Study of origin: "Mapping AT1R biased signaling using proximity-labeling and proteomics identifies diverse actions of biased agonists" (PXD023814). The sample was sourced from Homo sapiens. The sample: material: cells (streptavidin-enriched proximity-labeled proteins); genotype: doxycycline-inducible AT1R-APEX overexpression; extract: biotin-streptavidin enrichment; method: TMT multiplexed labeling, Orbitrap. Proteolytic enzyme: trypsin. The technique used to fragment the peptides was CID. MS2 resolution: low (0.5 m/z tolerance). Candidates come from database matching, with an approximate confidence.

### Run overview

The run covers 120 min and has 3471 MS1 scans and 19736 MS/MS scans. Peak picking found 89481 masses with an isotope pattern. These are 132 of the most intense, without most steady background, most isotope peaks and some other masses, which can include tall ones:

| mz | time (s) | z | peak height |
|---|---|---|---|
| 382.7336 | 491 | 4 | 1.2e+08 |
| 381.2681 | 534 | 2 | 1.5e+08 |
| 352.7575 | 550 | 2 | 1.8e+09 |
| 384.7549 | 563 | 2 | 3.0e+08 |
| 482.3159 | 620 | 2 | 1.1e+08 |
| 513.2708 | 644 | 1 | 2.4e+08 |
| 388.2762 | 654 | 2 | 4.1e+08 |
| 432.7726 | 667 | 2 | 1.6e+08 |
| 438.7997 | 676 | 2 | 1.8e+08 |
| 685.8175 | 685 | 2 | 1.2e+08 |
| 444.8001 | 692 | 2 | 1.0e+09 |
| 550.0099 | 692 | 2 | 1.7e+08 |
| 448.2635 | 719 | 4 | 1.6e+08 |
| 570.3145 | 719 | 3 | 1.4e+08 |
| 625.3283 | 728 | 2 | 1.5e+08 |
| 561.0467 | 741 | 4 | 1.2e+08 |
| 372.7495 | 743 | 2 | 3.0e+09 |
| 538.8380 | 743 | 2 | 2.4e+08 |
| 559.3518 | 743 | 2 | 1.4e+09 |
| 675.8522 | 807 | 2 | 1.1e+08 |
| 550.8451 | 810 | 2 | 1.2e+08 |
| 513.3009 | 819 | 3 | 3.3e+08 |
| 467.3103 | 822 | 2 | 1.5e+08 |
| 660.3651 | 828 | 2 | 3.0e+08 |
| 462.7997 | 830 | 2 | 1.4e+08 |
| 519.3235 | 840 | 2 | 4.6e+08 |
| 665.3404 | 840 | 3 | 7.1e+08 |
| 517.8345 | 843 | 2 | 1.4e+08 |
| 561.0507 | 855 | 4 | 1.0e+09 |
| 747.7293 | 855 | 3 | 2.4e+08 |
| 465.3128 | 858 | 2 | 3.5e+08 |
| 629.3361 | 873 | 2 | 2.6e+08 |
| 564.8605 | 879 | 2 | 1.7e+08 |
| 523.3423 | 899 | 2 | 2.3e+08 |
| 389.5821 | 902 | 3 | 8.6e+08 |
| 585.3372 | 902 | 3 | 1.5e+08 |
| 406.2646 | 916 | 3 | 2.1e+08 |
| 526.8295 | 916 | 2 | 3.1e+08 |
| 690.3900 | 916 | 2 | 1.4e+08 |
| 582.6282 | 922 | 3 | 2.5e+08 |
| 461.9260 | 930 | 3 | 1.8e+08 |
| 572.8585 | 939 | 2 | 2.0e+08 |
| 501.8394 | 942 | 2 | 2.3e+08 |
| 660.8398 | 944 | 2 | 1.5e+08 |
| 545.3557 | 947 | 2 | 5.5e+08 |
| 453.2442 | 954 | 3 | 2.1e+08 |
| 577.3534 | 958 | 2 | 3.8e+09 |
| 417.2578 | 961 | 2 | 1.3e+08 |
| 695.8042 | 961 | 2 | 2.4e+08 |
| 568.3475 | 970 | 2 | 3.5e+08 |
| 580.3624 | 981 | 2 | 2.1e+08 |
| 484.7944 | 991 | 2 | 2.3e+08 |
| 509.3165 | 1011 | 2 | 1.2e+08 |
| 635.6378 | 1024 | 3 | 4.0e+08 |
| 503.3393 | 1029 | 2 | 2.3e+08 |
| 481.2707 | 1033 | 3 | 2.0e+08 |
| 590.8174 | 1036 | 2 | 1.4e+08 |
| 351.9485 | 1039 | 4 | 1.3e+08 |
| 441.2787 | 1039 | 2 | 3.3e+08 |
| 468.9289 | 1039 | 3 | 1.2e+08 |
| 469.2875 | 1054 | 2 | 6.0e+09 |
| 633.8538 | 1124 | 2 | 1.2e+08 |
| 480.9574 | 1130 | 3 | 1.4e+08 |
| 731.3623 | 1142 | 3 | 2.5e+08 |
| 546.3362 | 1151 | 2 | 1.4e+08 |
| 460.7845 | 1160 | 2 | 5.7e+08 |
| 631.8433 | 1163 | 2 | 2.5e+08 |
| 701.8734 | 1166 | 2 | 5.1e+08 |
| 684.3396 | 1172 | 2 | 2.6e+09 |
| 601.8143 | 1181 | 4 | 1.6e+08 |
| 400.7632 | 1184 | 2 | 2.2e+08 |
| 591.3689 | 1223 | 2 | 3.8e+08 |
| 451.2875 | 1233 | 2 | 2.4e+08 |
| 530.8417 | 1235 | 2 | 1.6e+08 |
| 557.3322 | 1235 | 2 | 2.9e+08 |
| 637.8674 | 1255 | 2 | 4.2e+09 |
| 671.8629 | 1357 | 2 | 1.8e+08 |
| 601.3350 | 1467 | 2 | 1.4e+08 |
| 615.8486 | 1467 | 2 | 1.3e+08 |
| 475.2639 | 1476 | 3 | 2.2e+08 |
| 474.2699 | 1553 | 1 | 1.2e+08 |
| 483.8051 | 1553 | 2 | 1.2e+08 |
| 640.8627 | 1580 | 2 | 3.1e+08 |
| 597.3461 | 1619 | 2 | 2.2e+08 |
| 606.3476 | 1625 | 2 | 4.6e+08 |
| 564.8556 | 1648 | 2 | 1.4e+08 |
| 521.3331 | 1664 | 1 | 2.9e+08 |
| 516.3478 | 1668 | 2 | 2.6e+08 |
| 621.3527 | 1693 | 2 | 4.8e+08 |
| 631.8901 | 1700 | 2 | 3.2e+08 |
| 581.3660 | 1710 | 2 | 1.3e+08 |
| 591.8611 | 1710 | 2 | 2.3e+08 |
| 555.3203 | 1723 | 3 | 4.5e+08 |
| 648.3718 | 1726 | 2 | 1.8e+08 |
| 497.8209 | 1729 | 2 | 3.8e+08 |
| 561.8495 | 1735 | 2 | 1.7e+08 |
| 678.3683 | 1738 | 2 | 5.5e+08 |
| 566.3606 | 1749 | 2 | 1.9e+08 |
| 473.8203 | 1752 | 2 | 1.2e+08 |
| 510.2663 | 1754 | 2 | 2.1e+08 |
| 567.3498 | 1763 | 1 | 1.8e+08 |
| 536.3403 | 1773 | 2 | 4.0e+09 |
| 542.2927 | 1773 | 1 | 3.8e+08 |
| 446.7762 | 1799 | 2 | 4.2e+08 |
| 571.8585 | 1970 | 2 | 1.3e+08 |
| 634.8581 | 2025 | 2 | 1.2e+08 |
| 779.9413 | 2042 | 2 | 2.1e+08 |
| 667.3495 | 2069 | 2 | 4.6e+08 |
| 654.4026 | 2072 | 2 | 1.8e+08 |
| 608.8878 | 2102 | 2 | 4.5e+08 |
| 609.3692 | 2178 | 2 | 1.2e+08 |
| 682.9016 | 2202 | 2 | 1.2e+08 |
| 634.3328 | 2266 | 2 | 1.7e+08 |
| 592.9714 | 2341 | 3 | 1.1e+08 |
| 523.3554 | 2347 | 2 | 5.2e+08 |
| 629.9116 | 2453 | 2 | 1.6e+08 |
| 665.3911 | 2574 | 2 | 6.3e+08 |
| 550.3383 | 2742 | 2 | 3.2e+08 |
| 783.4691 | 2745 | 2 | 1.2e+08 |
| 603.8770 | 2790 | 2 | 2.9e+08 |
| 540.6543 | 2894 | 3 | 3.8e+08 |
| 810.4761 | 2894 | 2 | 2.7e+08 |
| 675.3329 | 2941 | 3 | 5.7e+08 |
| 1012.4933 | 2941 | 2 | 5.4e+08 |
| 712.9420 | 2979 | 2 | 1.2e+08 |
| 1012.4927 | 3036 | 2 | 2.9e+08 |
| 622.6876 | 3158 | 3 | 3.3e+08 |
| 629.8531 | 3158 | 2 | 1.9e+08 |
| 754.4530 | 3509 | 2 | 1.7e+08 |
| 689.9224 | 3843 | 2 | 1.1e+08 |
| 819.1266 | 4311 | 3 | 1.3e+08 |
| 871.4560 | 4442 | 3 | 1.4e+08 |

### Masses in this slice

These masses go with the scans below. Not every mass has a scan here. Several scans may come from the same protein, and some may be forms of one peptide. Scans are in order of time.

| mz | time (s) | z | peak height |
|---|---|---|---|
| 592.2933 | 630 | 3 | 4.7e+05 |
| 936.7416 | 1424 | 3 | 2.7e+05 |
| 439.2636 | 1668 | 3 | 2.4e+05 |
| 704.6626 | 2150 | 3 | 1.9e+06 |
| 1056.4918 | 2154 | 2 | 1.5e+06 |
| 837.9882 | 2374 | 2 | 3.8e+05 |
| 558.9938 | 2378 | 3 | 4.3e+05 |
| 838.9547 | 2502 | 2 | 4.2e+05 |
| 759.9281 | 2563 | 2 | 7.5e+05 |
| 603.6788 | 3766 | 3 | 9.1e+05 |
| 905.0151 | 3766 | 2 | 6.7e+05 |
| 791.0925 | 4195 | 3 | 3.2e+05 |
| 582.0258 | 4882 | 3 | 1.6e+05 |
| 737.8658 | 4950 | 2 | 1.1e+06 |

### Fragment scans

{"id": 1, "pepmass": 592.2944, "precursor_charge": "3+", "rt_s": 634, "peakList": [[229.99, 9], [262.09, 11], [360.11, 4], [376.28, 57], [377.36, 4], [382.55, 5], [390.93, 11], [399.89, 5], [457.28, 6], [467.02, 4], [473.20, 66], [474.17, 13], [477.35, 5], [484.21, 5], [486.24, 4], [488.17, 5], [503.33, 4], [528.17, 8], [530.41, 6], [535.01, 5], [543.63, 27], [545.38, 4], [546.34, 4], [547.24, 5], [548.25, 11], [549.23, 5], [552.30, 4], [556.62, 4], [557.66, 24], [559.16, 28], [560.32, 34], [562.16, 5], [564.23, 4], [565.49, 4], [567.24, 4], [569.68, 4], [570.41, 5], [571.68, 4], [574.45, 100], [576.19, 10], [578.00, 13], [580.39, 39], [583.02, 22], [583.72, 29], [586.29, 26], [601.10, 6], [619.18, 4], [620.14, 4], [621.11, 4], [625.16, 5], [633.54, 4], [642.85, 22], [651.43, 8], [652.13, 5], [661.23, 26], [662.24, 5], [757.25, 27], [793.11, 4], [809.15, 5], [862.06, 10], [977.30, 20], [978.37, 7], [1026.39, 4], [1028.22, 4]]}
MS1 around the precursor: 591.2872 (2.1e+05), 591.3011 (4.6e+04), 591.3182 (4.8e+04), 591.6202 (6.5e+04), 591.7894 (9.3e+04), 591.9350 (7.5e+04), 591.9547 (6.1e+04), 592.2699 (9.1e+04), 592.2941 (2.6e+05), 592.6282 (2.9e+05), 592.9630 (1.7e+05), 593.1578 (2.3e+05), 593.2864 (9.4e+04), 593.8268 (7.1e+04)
Top hit: (+229.16)-EEMNEDHSTPK(+229.16)
Reliability: 99%
Source protein: Serine/threonine-protein kinase TAO3 (TAOK3, Q9H2K8)
Marked peaks:
| m/z | ion |
|---|---|
| 376.28 | y1 |
| 377.36 | y1 iso1 |
| 457.28 | y6++ |
| 473.20 | y2 |
| 474.17 | y2 iso1 |
| 488.17 | b2 |
| 557.66 | b7++ |
| 574.45 | y3 |
| 586.29 | parent-H2O+++ |
| 619.18 | b3 |
| 642.85 | b9-H2O++ |
| 661.23 | y4 |
| 662.24 | y4 iso1 |
| 862.06 | b5 |
| 977.30 | b6 |
| 978.37 | b6 iso1 |

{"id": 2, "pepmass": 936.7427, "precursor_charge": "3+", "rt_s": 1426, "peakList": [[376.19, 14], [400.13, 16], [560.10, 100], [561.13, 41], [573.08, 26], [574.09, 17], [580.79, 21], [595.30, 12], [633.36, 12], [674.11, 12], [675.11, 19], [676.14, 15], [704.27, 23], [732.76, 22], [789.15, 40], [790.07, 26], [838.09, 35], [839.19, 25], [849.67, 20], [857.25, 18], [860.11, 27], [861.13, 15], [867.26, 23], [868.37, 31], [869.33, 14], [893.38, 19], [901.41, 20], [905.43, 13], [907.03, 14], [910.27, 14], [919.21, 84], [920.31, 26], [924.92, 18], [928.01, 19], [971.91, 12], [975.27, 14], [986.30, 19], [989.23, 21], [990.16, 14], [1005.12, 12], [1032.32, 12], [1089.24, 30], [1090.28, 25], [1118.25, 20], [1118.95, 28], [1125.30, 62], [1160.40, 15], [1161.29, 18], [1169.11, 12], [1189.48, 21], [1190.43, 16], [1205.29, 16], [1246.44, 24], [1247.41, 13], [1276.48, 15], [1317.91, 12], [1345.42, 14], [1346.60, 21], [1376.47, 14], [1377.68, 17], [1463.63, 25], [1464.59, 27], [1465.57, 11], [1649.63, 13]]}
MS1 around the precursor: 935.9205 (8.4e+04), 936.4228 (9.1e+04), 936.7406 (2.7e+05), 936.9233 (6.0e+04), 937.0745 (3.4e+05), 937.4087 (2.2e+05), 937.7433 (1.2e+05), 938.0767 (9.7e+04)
Top hit: (+229.16)-PMDTDAEEAGVSTDAGGHYDC(+57.02)PQR
Reliability: 99%
Source protein: Discoidin, CUB and LCCL domain-containing protein 1 (DCBLD1, Q8N8Z6)
Marked peaks:
| m/z | ion |
|---|---|
| 400.13 | y3 |
| 560.10 | y4 |
| 561.13 | y4 iso1 |
| 573.08 | b3 |
| 580.79 | y10++ |
| 674.11 | b4 |
| 675.11 | y5 |
| 789.15 | b5 |
| 790.07 | b5 iso1 |
| 838.09 | y6 |
| 860.11 | b6 or b15++ |
| 910.27 | y17++ |
| 975.27 | y7 |
| 989.23 | b7 |
| 990.16 | b7 iso1 |
| 1032.32 | y8 |
| 1089.24 | y9 |
| 1090.28 | y9 iso1 |
| 1118.25 | b8 or y21++ |
| 1125.30 | b20++ |
| 1160.40 | y10 |
| 1189.48 | b9 |
| 1190.43 | b9 iso1 |
| 1205.29 | b21++ |
| 1246.44 | b10 |
| 1247.41 | b10 iso1 |
| 1345.42 | b11 |
| 1376.47 | y12 |

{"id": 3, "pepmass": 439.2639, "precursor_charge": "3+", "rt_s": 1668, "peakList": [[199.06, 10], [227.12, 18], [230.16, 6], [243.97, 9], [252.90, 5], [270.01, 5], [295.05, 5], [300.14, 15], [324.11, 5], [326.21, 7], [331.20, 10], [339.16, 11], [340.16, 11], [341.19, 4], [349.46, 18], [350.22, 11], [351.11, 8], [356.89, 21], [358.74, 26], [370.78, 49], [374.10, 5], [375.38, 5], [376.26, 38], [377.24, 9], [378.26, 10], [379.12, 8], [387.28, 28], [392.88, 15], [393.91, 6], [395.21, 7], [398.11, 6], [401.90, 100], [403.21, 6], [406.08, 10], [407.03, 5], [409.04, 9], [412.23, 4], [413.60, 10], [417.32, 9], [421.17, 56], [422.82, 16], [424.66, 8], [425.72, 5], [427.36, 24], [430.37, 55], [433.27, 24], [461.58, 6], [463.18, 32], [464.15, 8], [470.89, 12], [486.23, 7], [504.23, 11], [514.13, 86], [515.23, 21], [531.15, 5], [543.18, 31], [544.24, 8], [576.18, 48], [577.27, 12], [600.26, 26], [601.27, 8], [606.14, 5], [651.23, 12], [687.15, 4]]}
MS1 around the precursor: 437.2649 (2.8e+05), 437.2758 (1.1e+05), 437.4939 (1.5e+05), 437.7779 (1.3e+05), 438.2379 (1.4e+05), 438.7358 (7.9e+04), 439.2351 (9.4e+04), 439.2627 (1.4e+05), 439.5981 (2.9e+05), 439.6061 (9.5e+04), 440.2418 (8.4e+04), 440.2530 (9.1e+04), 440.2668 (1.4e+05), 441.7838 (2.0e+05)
Top hit: (+229.16)-FHPELSK(+229.16)
Reliability: 60%
Source protein: E3 ubiquitin-protein ligase MYCBP2 (MYCBP2, O75592), if the peptide is right
Marked peaks:
| m/z | ion |
|---|---|
| 370.78 | b4++ |
| 376.26 | y1 |
| 401.90 | y5++ |
| 427.36 | b5++ |
| 433.27 | parent-H2O+++ |
| 463.18 | y2 |
| 464.15 | y2 iso1 |
| 470.89 | b6++ |
| 486.23 | a2 |
| 514.13 | b2 |
| 515.23 | b2 iso1 |
| 576.18 | y3 |
| 577.27 | y3 iso1 |

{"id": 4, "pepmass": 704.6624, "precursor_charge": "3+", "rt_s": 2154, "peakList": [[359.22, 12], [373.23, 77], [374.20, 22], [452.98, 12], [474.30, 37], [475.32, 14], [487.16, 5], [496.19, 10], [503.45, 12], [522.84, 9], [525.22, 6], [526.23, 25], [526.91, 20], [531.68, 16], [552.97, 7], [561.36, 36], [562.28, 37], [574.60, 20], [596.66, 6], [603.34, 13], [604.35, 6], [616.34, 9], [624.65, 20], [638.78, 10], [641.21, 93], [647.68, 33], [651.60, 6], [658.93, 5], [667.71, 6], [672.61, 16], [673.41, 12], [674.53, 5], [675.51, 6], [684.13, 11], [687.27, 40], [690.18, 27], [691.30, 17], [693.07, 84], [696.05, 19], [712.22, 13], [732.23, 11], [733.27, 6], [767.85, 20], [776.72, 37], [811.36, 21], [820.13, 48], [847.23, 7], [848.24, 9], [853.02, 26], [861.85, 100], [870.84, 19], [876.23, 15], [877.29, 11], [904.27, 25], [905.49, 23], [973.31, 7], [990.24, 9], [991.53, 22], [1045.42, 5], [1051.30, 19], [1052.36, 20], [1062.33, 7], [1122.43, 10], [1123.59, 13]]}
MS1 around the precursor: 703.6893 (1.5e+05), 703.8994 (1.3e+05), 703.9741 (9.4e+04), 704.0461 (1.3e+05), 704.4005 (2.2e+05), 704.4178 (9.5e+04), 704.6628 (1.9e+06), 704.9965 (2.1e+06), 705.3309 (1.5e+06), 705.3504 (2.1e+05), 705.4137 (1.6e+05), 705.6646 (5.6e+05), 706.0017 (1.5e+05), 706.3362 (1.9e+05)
Top hit: (+229.16)-EPFEDGFANGEESTPTR
Reliability: 99%
Source protein: Solute carrier family 12 member 2 (SLC12A2, P55011)
Marked peaks:
| m/z | ion |
|---|---|
| 359.22 | b1 |
| 373.23 | y3 |
| 374.20 | y3 iso1 |
| 474.30 | y4 |
| 475.32 | y4 iso1 |
| 496.19 | y9++ |
| 552.97 | b8-H2O++ |
| 561.36 | y5 |
| 603.34 | b3 |
| 604.35 | b3 iso1 |
| 647.68 | b10++ |
| 776.72 | b12++ |
| 820.13 | b13++ |

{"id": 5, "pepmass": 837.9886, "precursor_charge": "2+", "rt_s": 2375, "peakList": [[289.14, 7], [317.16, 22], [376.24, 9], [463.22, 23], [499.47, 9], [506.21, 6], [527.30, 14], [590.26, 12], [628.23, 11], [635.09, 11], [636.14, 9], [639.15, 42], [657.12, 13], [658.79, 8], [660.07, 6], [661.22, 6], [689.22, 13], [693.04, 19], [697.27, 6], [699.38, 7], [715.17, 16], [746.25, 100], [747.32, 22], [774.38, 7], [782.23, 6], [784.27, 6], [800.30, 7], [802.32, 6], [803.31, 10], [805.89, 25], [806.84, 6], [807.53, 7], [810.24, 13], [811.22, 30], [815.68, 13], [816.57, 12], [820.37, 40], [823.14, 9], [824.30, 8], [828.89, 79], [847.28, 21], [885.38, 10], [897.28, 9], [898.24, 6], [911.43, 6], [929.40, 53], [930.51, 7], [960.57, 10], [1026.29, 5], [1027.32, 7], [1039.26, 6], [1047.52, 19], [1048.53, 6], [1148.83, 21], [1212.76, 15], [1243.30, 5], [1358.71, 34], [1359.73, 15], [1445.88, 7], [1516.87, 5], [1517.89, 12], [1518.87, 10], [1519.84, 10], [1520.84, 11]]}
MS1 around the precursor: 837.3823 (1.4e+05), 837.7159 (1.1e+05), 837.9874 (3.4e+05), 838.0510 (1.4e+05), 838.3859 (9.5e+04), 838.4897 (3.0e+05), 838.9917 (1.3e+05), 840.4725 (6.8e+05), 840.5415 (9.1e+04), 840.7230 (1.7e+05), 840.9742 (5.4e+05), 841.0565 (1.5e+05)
Top hit: (+229.16)-SPITSLTPGESK(+229.16)
Reliability: 99%
Source protein: Synaptotagmin-11 (SYT11, Q9BT88)
Marked peaks:
| m/z | ion |
|---|---|
| 289.14 | a1 |
| 317.16 | b1 |
| 376.24 | y1 |
| 463.22 | y2 |
| 499.47 | a3 |
| 527.30 | b3 |
| 628.23 | b4 |
| 697.27 | b5-H2O |
| 715.17 | b5 |
| 746.25 | y5 |
| 747.32 | y5 iso1 |
| 828.89 | parent-H2O++ |
| 847.28 | y6 |
| 911.43 | b7-H2O |
| 929.40 | b7 |
| 930.51 | b7 iso1 |
| 960.57 | y7 |
| 1047.52 | y8 |
| 1048.53 | y8 iso1 |
| 1212.76 | b10 |
| 1358.71 | y11 |
| 1359.73 | y11 iso1 |

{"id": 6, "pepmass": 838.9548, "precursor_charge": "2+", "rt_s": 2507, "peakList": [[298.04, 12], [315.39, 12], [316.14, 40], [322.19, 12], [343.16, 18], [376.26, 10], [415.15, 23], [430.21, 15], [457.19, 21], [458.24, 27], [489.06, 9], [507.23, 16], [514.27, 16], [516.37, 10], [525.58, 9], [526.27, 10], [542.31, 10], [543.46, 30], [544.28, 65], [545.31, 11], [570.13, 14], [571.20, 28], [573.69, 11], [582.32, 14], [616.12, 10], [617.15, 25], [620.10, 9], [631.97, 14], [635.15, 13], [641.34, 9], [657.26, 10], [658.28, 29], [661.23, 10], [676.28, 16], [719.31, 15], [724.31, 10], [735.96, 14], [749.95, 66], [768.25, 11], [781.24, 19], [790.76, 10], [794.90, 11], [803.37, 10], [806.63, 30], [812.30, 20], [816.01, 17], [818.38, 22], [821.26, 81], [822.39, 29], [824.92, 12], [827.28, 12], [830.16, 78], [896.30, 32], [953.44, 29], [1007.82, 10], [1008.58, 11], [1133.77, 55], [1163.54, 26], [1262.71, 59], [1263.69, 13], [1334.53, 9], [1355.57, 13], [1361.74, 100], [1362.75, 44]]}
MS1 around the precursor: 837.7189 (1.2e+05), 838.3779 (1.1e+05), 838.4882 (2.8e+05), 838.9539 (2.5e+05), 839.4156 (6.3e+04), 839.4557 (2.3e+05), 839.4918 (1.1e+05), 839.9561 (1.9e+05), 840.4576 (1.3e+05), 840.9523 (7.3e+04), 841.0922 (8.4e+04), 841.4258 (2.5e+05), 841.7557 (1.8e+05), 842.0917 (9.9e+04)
Top hit: (+229.16)-LSNPPSAGPIVVHC(+57.02)
Reliability: 99%
Source protein: Receptor-type tyrosine-protein phosphatase kappa (PTPRK, Q15262)
Marked peaks:
| m/z | ion |
|---|---|
| 298.04 | y2-H2O |
| 316.14 | y2 |
| 343.16 | b1 |
| 415.15 | y3 |
| 430.21 | b2 |
| 514.27 | y4 |
| 516.37 | a3 |
| 526.27 | b3-H2O |
| 544.28 | b3 |
| 545.31 | b3 iso1 |
| 641.34 | b4 |
| 724.31 | y6 |
| 749.95 | b13++ |
| 781.24 | y7 |
| 830.16 | parent-H2O++ |
| 953.44 | b8 |
| 1133.77 | y11 |
| 1163.54 | b10 |
| 1262.71 | b11 |
| 1263.69 | b11 iso1 |
| 1334.53 | y13 |
| 1361.74 | b12 |
| 1362.75 | b12 iso1 |

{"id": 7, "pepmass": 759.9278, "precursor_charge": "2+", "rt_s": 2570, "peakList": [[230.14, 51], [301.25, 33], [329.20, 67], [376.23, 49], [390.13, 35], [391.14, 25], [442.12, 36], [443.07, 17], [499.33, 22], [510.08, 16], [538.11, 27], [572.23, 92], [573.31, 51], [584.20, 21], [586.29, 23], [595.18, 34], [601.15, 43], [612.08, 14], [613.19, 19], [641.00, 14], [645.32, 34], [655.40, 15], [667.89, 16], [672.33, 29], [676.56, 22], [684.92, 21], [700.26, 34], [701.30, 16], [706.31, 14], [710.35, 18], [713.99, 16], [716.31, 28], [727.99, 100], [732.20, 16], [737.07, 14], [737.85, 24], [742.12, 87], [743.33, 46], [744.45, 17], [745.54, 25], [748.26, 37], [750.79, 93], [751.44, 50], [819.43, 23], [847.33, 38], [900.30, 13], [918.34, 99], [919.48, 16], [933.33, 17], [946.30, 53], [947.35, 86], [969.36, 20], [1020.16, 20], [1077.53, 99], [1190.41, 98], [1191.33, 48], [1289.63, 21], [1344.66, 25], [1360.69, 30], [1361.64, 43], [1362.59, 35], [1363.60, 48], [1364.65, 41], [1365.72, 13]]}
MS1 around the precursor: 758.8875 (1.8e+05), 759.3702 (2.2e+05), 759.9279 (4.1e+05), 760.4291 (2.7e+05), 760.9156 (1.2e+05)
Top hit: (+229.16)-VIGSNFAPTVER
Reliability: 99%
Source protein: Gamma-tubulin complex component 3 (TUBGCP3, Q96CW5)
Marked peaks:
| m/z | ion |
|---|---|
| 329.20 | b1 |
| 442.12 | b2 |
| 499.33 | b3 |
| 584.20 | y5-NH3 |
| 586.29 | b4 |
| 601.15 | y5 |
| 672.33 | y6 or a5 |
| 700.26 | b5 |
| 701.30 | b5 iso1 |
| 750.79 | parent-H2O++ |
| 847.33 | b6 |
| 900.30 | b7-H2O |
| 918.34 | b7 |
| 919.48 | b7 iso1 |
| 933.33 | y8 |
| 1077.53 | y10 |
| 1190.41 | y11 |
| 1191.33 | y11 iso1 |
| 1344.66 | b11 |

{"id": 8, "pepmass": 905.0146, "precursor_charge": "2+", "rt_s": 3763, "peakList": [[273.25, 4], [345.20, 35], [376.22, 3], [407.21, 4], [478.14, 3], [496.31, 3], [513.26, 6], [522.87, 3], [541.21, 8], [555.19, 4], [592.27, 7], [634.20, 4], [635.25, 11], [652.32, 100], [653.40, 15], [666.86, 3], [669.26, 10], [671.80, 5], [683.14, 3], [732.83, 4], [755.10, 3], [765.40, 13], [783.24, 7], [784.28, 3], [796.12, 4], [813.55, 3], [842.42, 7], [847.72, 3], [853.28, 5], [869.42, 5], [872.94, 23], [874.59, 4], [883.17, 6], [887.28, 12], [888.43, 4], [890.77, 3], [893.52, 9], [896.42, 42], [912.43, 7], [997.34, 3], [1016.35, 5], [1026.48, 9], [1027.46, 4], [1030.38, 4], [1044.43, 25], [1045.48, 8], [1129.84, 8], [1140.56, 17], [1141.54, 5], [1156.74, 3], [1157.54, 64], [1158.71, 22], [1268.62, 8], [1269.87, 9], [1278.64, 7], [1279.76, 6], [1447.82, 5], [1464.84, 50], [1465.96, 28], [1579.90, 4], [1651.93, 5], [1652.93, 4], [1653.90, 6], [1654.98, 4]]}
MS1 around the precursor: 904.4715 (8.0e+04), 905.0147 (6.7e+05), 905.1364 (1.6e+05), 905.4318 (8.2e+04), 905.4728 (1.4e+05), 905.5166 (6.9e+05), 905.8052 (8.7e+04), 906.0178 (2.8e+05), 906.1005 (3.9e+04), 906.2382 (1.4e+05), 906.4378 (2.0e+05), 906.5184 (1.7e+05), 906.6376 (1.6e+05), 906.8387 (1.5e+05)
Top hit: (+229.16)-DPVQNNFIPPIVAR
Reliability: 99%
Source protein: Discoidin, CUB and LCCL domain-containing protein 1 (DCBLD1, Q8N8Z6)
Marked peaks:
| m/z | ion |
|---|---|
| 345.20 | y3 or b1 |
| 513.26 | a3 |
| 541.21 | b3 |
| 555.19 | y5 |
| 635.25 | y6-NH3 or y11++ |
| 652.32 | y6 |
| 653.40 | y6 iso1 |
| 669.26 | b4 |
| 732.83 | y13++ |
| 765.40 | y7 |
| 783.24 | b5 |
| 784.28 | b5 iso1 |
| 869.42 | a6 |
| 896.42 | parent-H2O++ |
| 912.43 | y8 |
| 1026.48 | y9 |
| 1044.43 | b7 |
| 1045.48 | b7 iso1 |
| 1140.56 | y10 |
| 1141.54 | y10 iso1 |
| 1157.54 | b8 |
| 1158.71 | b8 iso1 |
| 1268.62 | y11 |
| 1464.84 | y13 |
| 1465.96 | y13 iso1 |

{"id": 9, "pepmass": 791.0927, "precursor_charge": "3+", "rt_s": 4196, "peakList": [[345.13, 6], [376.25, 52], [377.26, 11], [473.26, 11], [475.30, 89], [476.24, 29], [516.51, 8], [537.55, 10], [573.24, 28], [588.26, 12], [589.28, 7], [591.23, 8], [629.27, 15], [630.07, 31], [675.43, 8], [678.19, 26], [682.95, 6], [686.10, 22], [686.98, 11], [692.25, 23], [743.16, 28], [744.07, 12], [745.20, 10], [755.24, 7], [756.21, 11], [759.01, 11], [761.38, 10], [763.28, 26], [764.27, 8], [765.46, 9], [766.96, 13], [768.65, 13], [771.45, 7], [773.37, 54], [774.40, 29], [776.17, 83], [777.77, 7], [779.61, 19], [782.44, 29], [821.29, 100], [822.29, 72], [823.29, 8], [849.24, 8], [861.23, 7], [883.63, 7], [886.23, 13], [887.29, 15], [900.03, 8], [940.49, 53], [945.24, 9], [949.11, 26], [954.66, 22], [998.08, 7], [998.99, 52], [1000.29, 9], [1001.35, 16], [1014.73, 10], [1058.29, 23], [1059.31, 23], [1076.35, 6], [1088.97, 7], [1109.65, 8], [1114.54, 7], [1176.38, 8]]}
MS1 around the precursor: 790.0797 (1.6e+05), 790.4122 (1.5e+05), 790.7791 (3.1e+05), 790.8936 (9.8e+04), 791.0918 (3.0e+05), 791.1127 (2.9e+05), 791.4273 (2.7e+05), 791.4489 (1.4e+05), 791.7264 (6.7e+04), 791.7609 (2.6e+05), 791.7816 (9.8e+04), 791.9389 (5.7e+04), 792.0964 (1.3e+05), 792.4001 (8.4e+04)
Top hit: (+229.16)-ASQSRQSGLIGC(+57.02)MSFGVK(+229.16)
Reliability: 25%
Source protein: Regulator of G-protein signaling 3 (RGS3, P49796), if the peptide is right
Marked peaks:
| m/z | ion |
|---|---|
| 376.25 | y1 |
| 377.26 | y1 iso1 |
| 475.30 | y2 |
| 476.24 | y2 iso1 |
| 516.51 | b8++ or b3 |
| 573.24 | b9++ |
| 629.27 | b10++ |
| 743.16 | y12++ |
| 887.29 | b6 |
| 949.11 | b16++ |
| 998.99 | b17++ |
| 1114.54 | y8 |

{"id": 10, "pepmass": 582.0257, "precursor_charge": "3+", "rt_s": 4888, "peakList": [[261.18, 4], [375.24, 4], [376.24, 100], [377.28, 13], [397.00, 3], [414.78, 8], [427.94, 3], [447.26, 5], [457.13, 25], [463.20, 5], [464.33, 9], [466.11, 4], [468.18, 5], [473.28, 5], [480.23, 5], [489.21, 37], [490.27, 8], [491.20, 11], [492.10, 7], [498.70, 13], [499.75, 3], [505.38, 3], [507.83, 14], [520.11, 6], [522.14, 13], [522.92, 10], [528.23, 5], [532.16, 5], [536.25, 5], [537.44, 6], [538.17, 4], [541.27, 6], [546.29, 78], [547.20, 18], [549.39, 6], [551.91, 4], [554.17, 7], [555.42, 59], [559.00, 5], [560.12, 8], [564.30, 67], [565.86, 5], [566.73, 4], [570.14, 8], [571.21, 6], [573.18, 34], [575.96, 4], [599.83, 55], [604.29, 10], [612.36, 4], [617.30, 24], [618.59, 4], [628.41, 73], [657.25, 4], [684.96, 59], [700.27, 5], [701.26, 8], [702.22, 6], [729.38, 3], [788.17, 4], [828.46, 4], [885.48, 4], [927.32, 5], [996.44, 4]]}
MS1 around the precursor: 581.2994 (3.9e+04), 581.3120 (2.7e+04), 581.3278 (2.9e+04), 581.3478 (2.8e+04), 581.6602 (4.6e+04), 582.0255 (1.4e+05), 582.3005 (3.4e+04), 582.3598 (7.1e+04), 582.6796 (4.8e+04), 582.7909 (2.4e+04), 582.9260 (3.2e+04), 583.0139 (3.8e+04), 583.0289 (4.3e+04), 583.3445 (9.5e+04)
Top hit: (+229.16)-EDQILVSLAGLK(+229.16)
Reliability: 95%
Source protein: TBC1 domain family member 5 (TBC1D5, Q92609)
Marked peaks:
| m/z | ion |
|---|---|
| 376.24 | y1 |
| 377.28 | y1 iso1 |
| 464.33 | b6++ |
| 489.21 | y2 |
| 490.27 | y2 iso1 |
| 498.70 | b7-H2O++ |
| 507.83 | b7++ |
| 546.29 | y3 |
| 547.20 | y3 iso1 |
| 555.42 | b8-H2O++ |
| 564.30 | b8++ |
| 599.83 | b9++ |
| 617.30 | y4 |
| 628.41 | b10++ |
| 684.96 | b11++ |
| 828.46 | b5 |
| 927.32 | b6 |

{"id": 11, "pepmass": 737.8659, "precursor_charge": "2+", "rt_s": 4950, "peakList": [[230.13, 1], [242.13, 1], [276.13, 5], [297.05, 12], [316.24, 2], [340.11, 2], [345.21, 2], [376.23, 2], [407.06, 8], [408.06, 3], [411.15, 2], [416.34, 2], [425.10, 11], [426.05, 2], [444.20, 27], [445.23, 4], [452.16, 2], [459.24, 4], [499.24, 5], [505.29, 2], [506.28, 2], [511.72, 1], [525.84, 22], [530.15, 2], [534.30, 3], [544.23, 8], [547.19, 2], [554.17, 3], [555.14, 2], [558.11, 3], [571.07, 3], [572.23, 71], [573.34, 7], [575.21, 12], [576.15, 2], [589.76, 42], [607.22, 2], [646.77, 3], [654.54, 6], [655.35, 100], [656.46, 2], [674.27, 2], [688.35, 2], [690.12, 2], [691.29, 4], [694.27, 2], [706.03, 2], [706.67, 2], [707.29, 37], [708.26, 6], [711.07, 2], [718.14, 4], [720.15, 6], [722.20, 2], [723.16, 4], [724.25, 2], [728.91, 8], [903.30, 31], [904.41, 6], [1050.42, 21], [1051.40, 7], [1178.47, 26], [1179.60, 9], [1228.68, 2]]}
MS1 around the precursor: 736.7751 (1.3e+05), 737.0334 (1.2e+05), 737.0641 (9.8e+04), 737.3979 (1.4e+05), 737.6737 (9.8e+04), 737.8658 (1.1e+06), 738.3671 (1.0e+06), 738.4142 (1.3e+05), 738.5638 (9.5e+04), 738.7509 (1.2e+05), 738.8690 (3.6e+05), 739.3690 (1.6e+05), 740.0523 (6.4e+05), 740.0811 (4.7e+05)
Top hit: (+229.16)-DNIYPAFQMF
Reliability: 99%
Source protein: Solute carrier family 12 member 2 (SLC12A2, P55011)
Marked peaks:
| m/z | ion |
|---|---|
| 297.05 | y2 |
| 345.21 | b1 |
| 407.06 | y3-H2O |
| 425.10 | y3 |
| 426.05 | y3 iso1 |
| 459.24 | b2 |
| 544.23 | a3 |
| 572.23 | b3 or y4 |
| 707.29 | a4 |
| 718.14 | b4-NH3 |
| 722.20 | y6-H2O |
| 723.16 | y6-NH3 |
| 724.25 | y6-NH3 iso1 |
| 728.91 | parent-H2O++ |
| 903.30 | y7 |
| 904.41 | y7 iso1 |
| 1050.42 | b7 |
| 1051.40 | b7 iso1 |
| 1178.47 | b8 |
| 1179.60 | b8 iso1 |

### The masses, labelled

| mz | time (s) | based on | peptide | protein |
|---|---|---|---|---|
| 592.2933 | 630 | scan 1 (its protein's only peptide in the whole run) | (+229.16)-EEMNEDHSTPK(+229.16) | TAOK3 (rests on one peptide) |
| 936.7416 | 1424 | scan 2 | (+229.16)-PMDTDAEEAGVSTDAGGHYDC(+57.02)PQR | DCBLD1 |
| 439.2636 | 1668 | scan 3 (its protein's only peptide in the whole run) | (+229.16)-FHPELSK(+229.16) (uncertain) | MYCBP2, if the peptide is right (rests on one peptide) |
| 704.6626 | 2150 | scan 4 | (+229.16)-EPFEDGFANGEESTPTR | SLC12A2 |
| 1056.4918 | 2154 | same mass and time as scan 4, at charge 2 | (+229.16)-EPFEDGFANGEESTPTR | SLC12A2 |
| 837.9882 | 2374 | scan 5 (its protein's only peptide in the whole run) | (+229.16)-SPITSLTPGESK(+229.16) | SYT11 (rests on one peptide) |
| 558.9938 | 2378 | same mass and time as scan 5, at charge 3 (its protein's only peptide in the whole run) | (+229.16)-SPITSLTPGESK(+229.16) | SYT11 (rests on one peptide) |
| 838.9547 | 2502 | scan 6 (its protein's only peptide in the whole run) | (+229.16)-LSNPPSAGPIVVHC(+57.02) | PTPRK (rests on one peptide) |
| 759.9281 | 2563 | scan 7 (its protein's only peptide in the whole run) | (+229.16)-VIGSNFAPTVER | TUBGCP3 (rests on one peptide) |
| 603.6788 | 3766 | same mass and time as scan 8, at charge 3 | (+229.16)-DPVQNNFIPPIVAR | DCBLD1 |
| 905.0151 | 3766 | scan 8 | (+229.16)-DPVQNNFIPPIVAR | DCBLD1 |
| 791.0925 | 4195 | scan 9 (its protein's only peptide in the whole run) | (+229.16)-ASQSRQSGLIGC(+57.02)MSFGVK(+229.16) (only a guess) | RGS3, if the peptide is right (rests on one peptide) |
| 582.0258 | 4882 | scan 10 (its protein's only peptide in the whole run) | (+229.16)-EDQILVSLAGLK(+229.16) | TBC1D5 (rests on one peptide) |
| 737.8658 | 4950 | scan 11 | (+229.16)-DNIYPAFQMF | SLC12A2 |

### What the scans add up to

- Scans 2 and 8: 2 peptides of Discoidin, CUB and LCCL domain-containing protein 1 (DCBLD1, Q8N8Z6). These scans cover residues 377-390 and 560-583 of its 715 residues.
- Scans 4 and 11: 2 peptides of Solute carrier family 12 member 2 (SLC12A2, P55011). These scans cover residues 253-269 and 632-641 of its 1212 residues.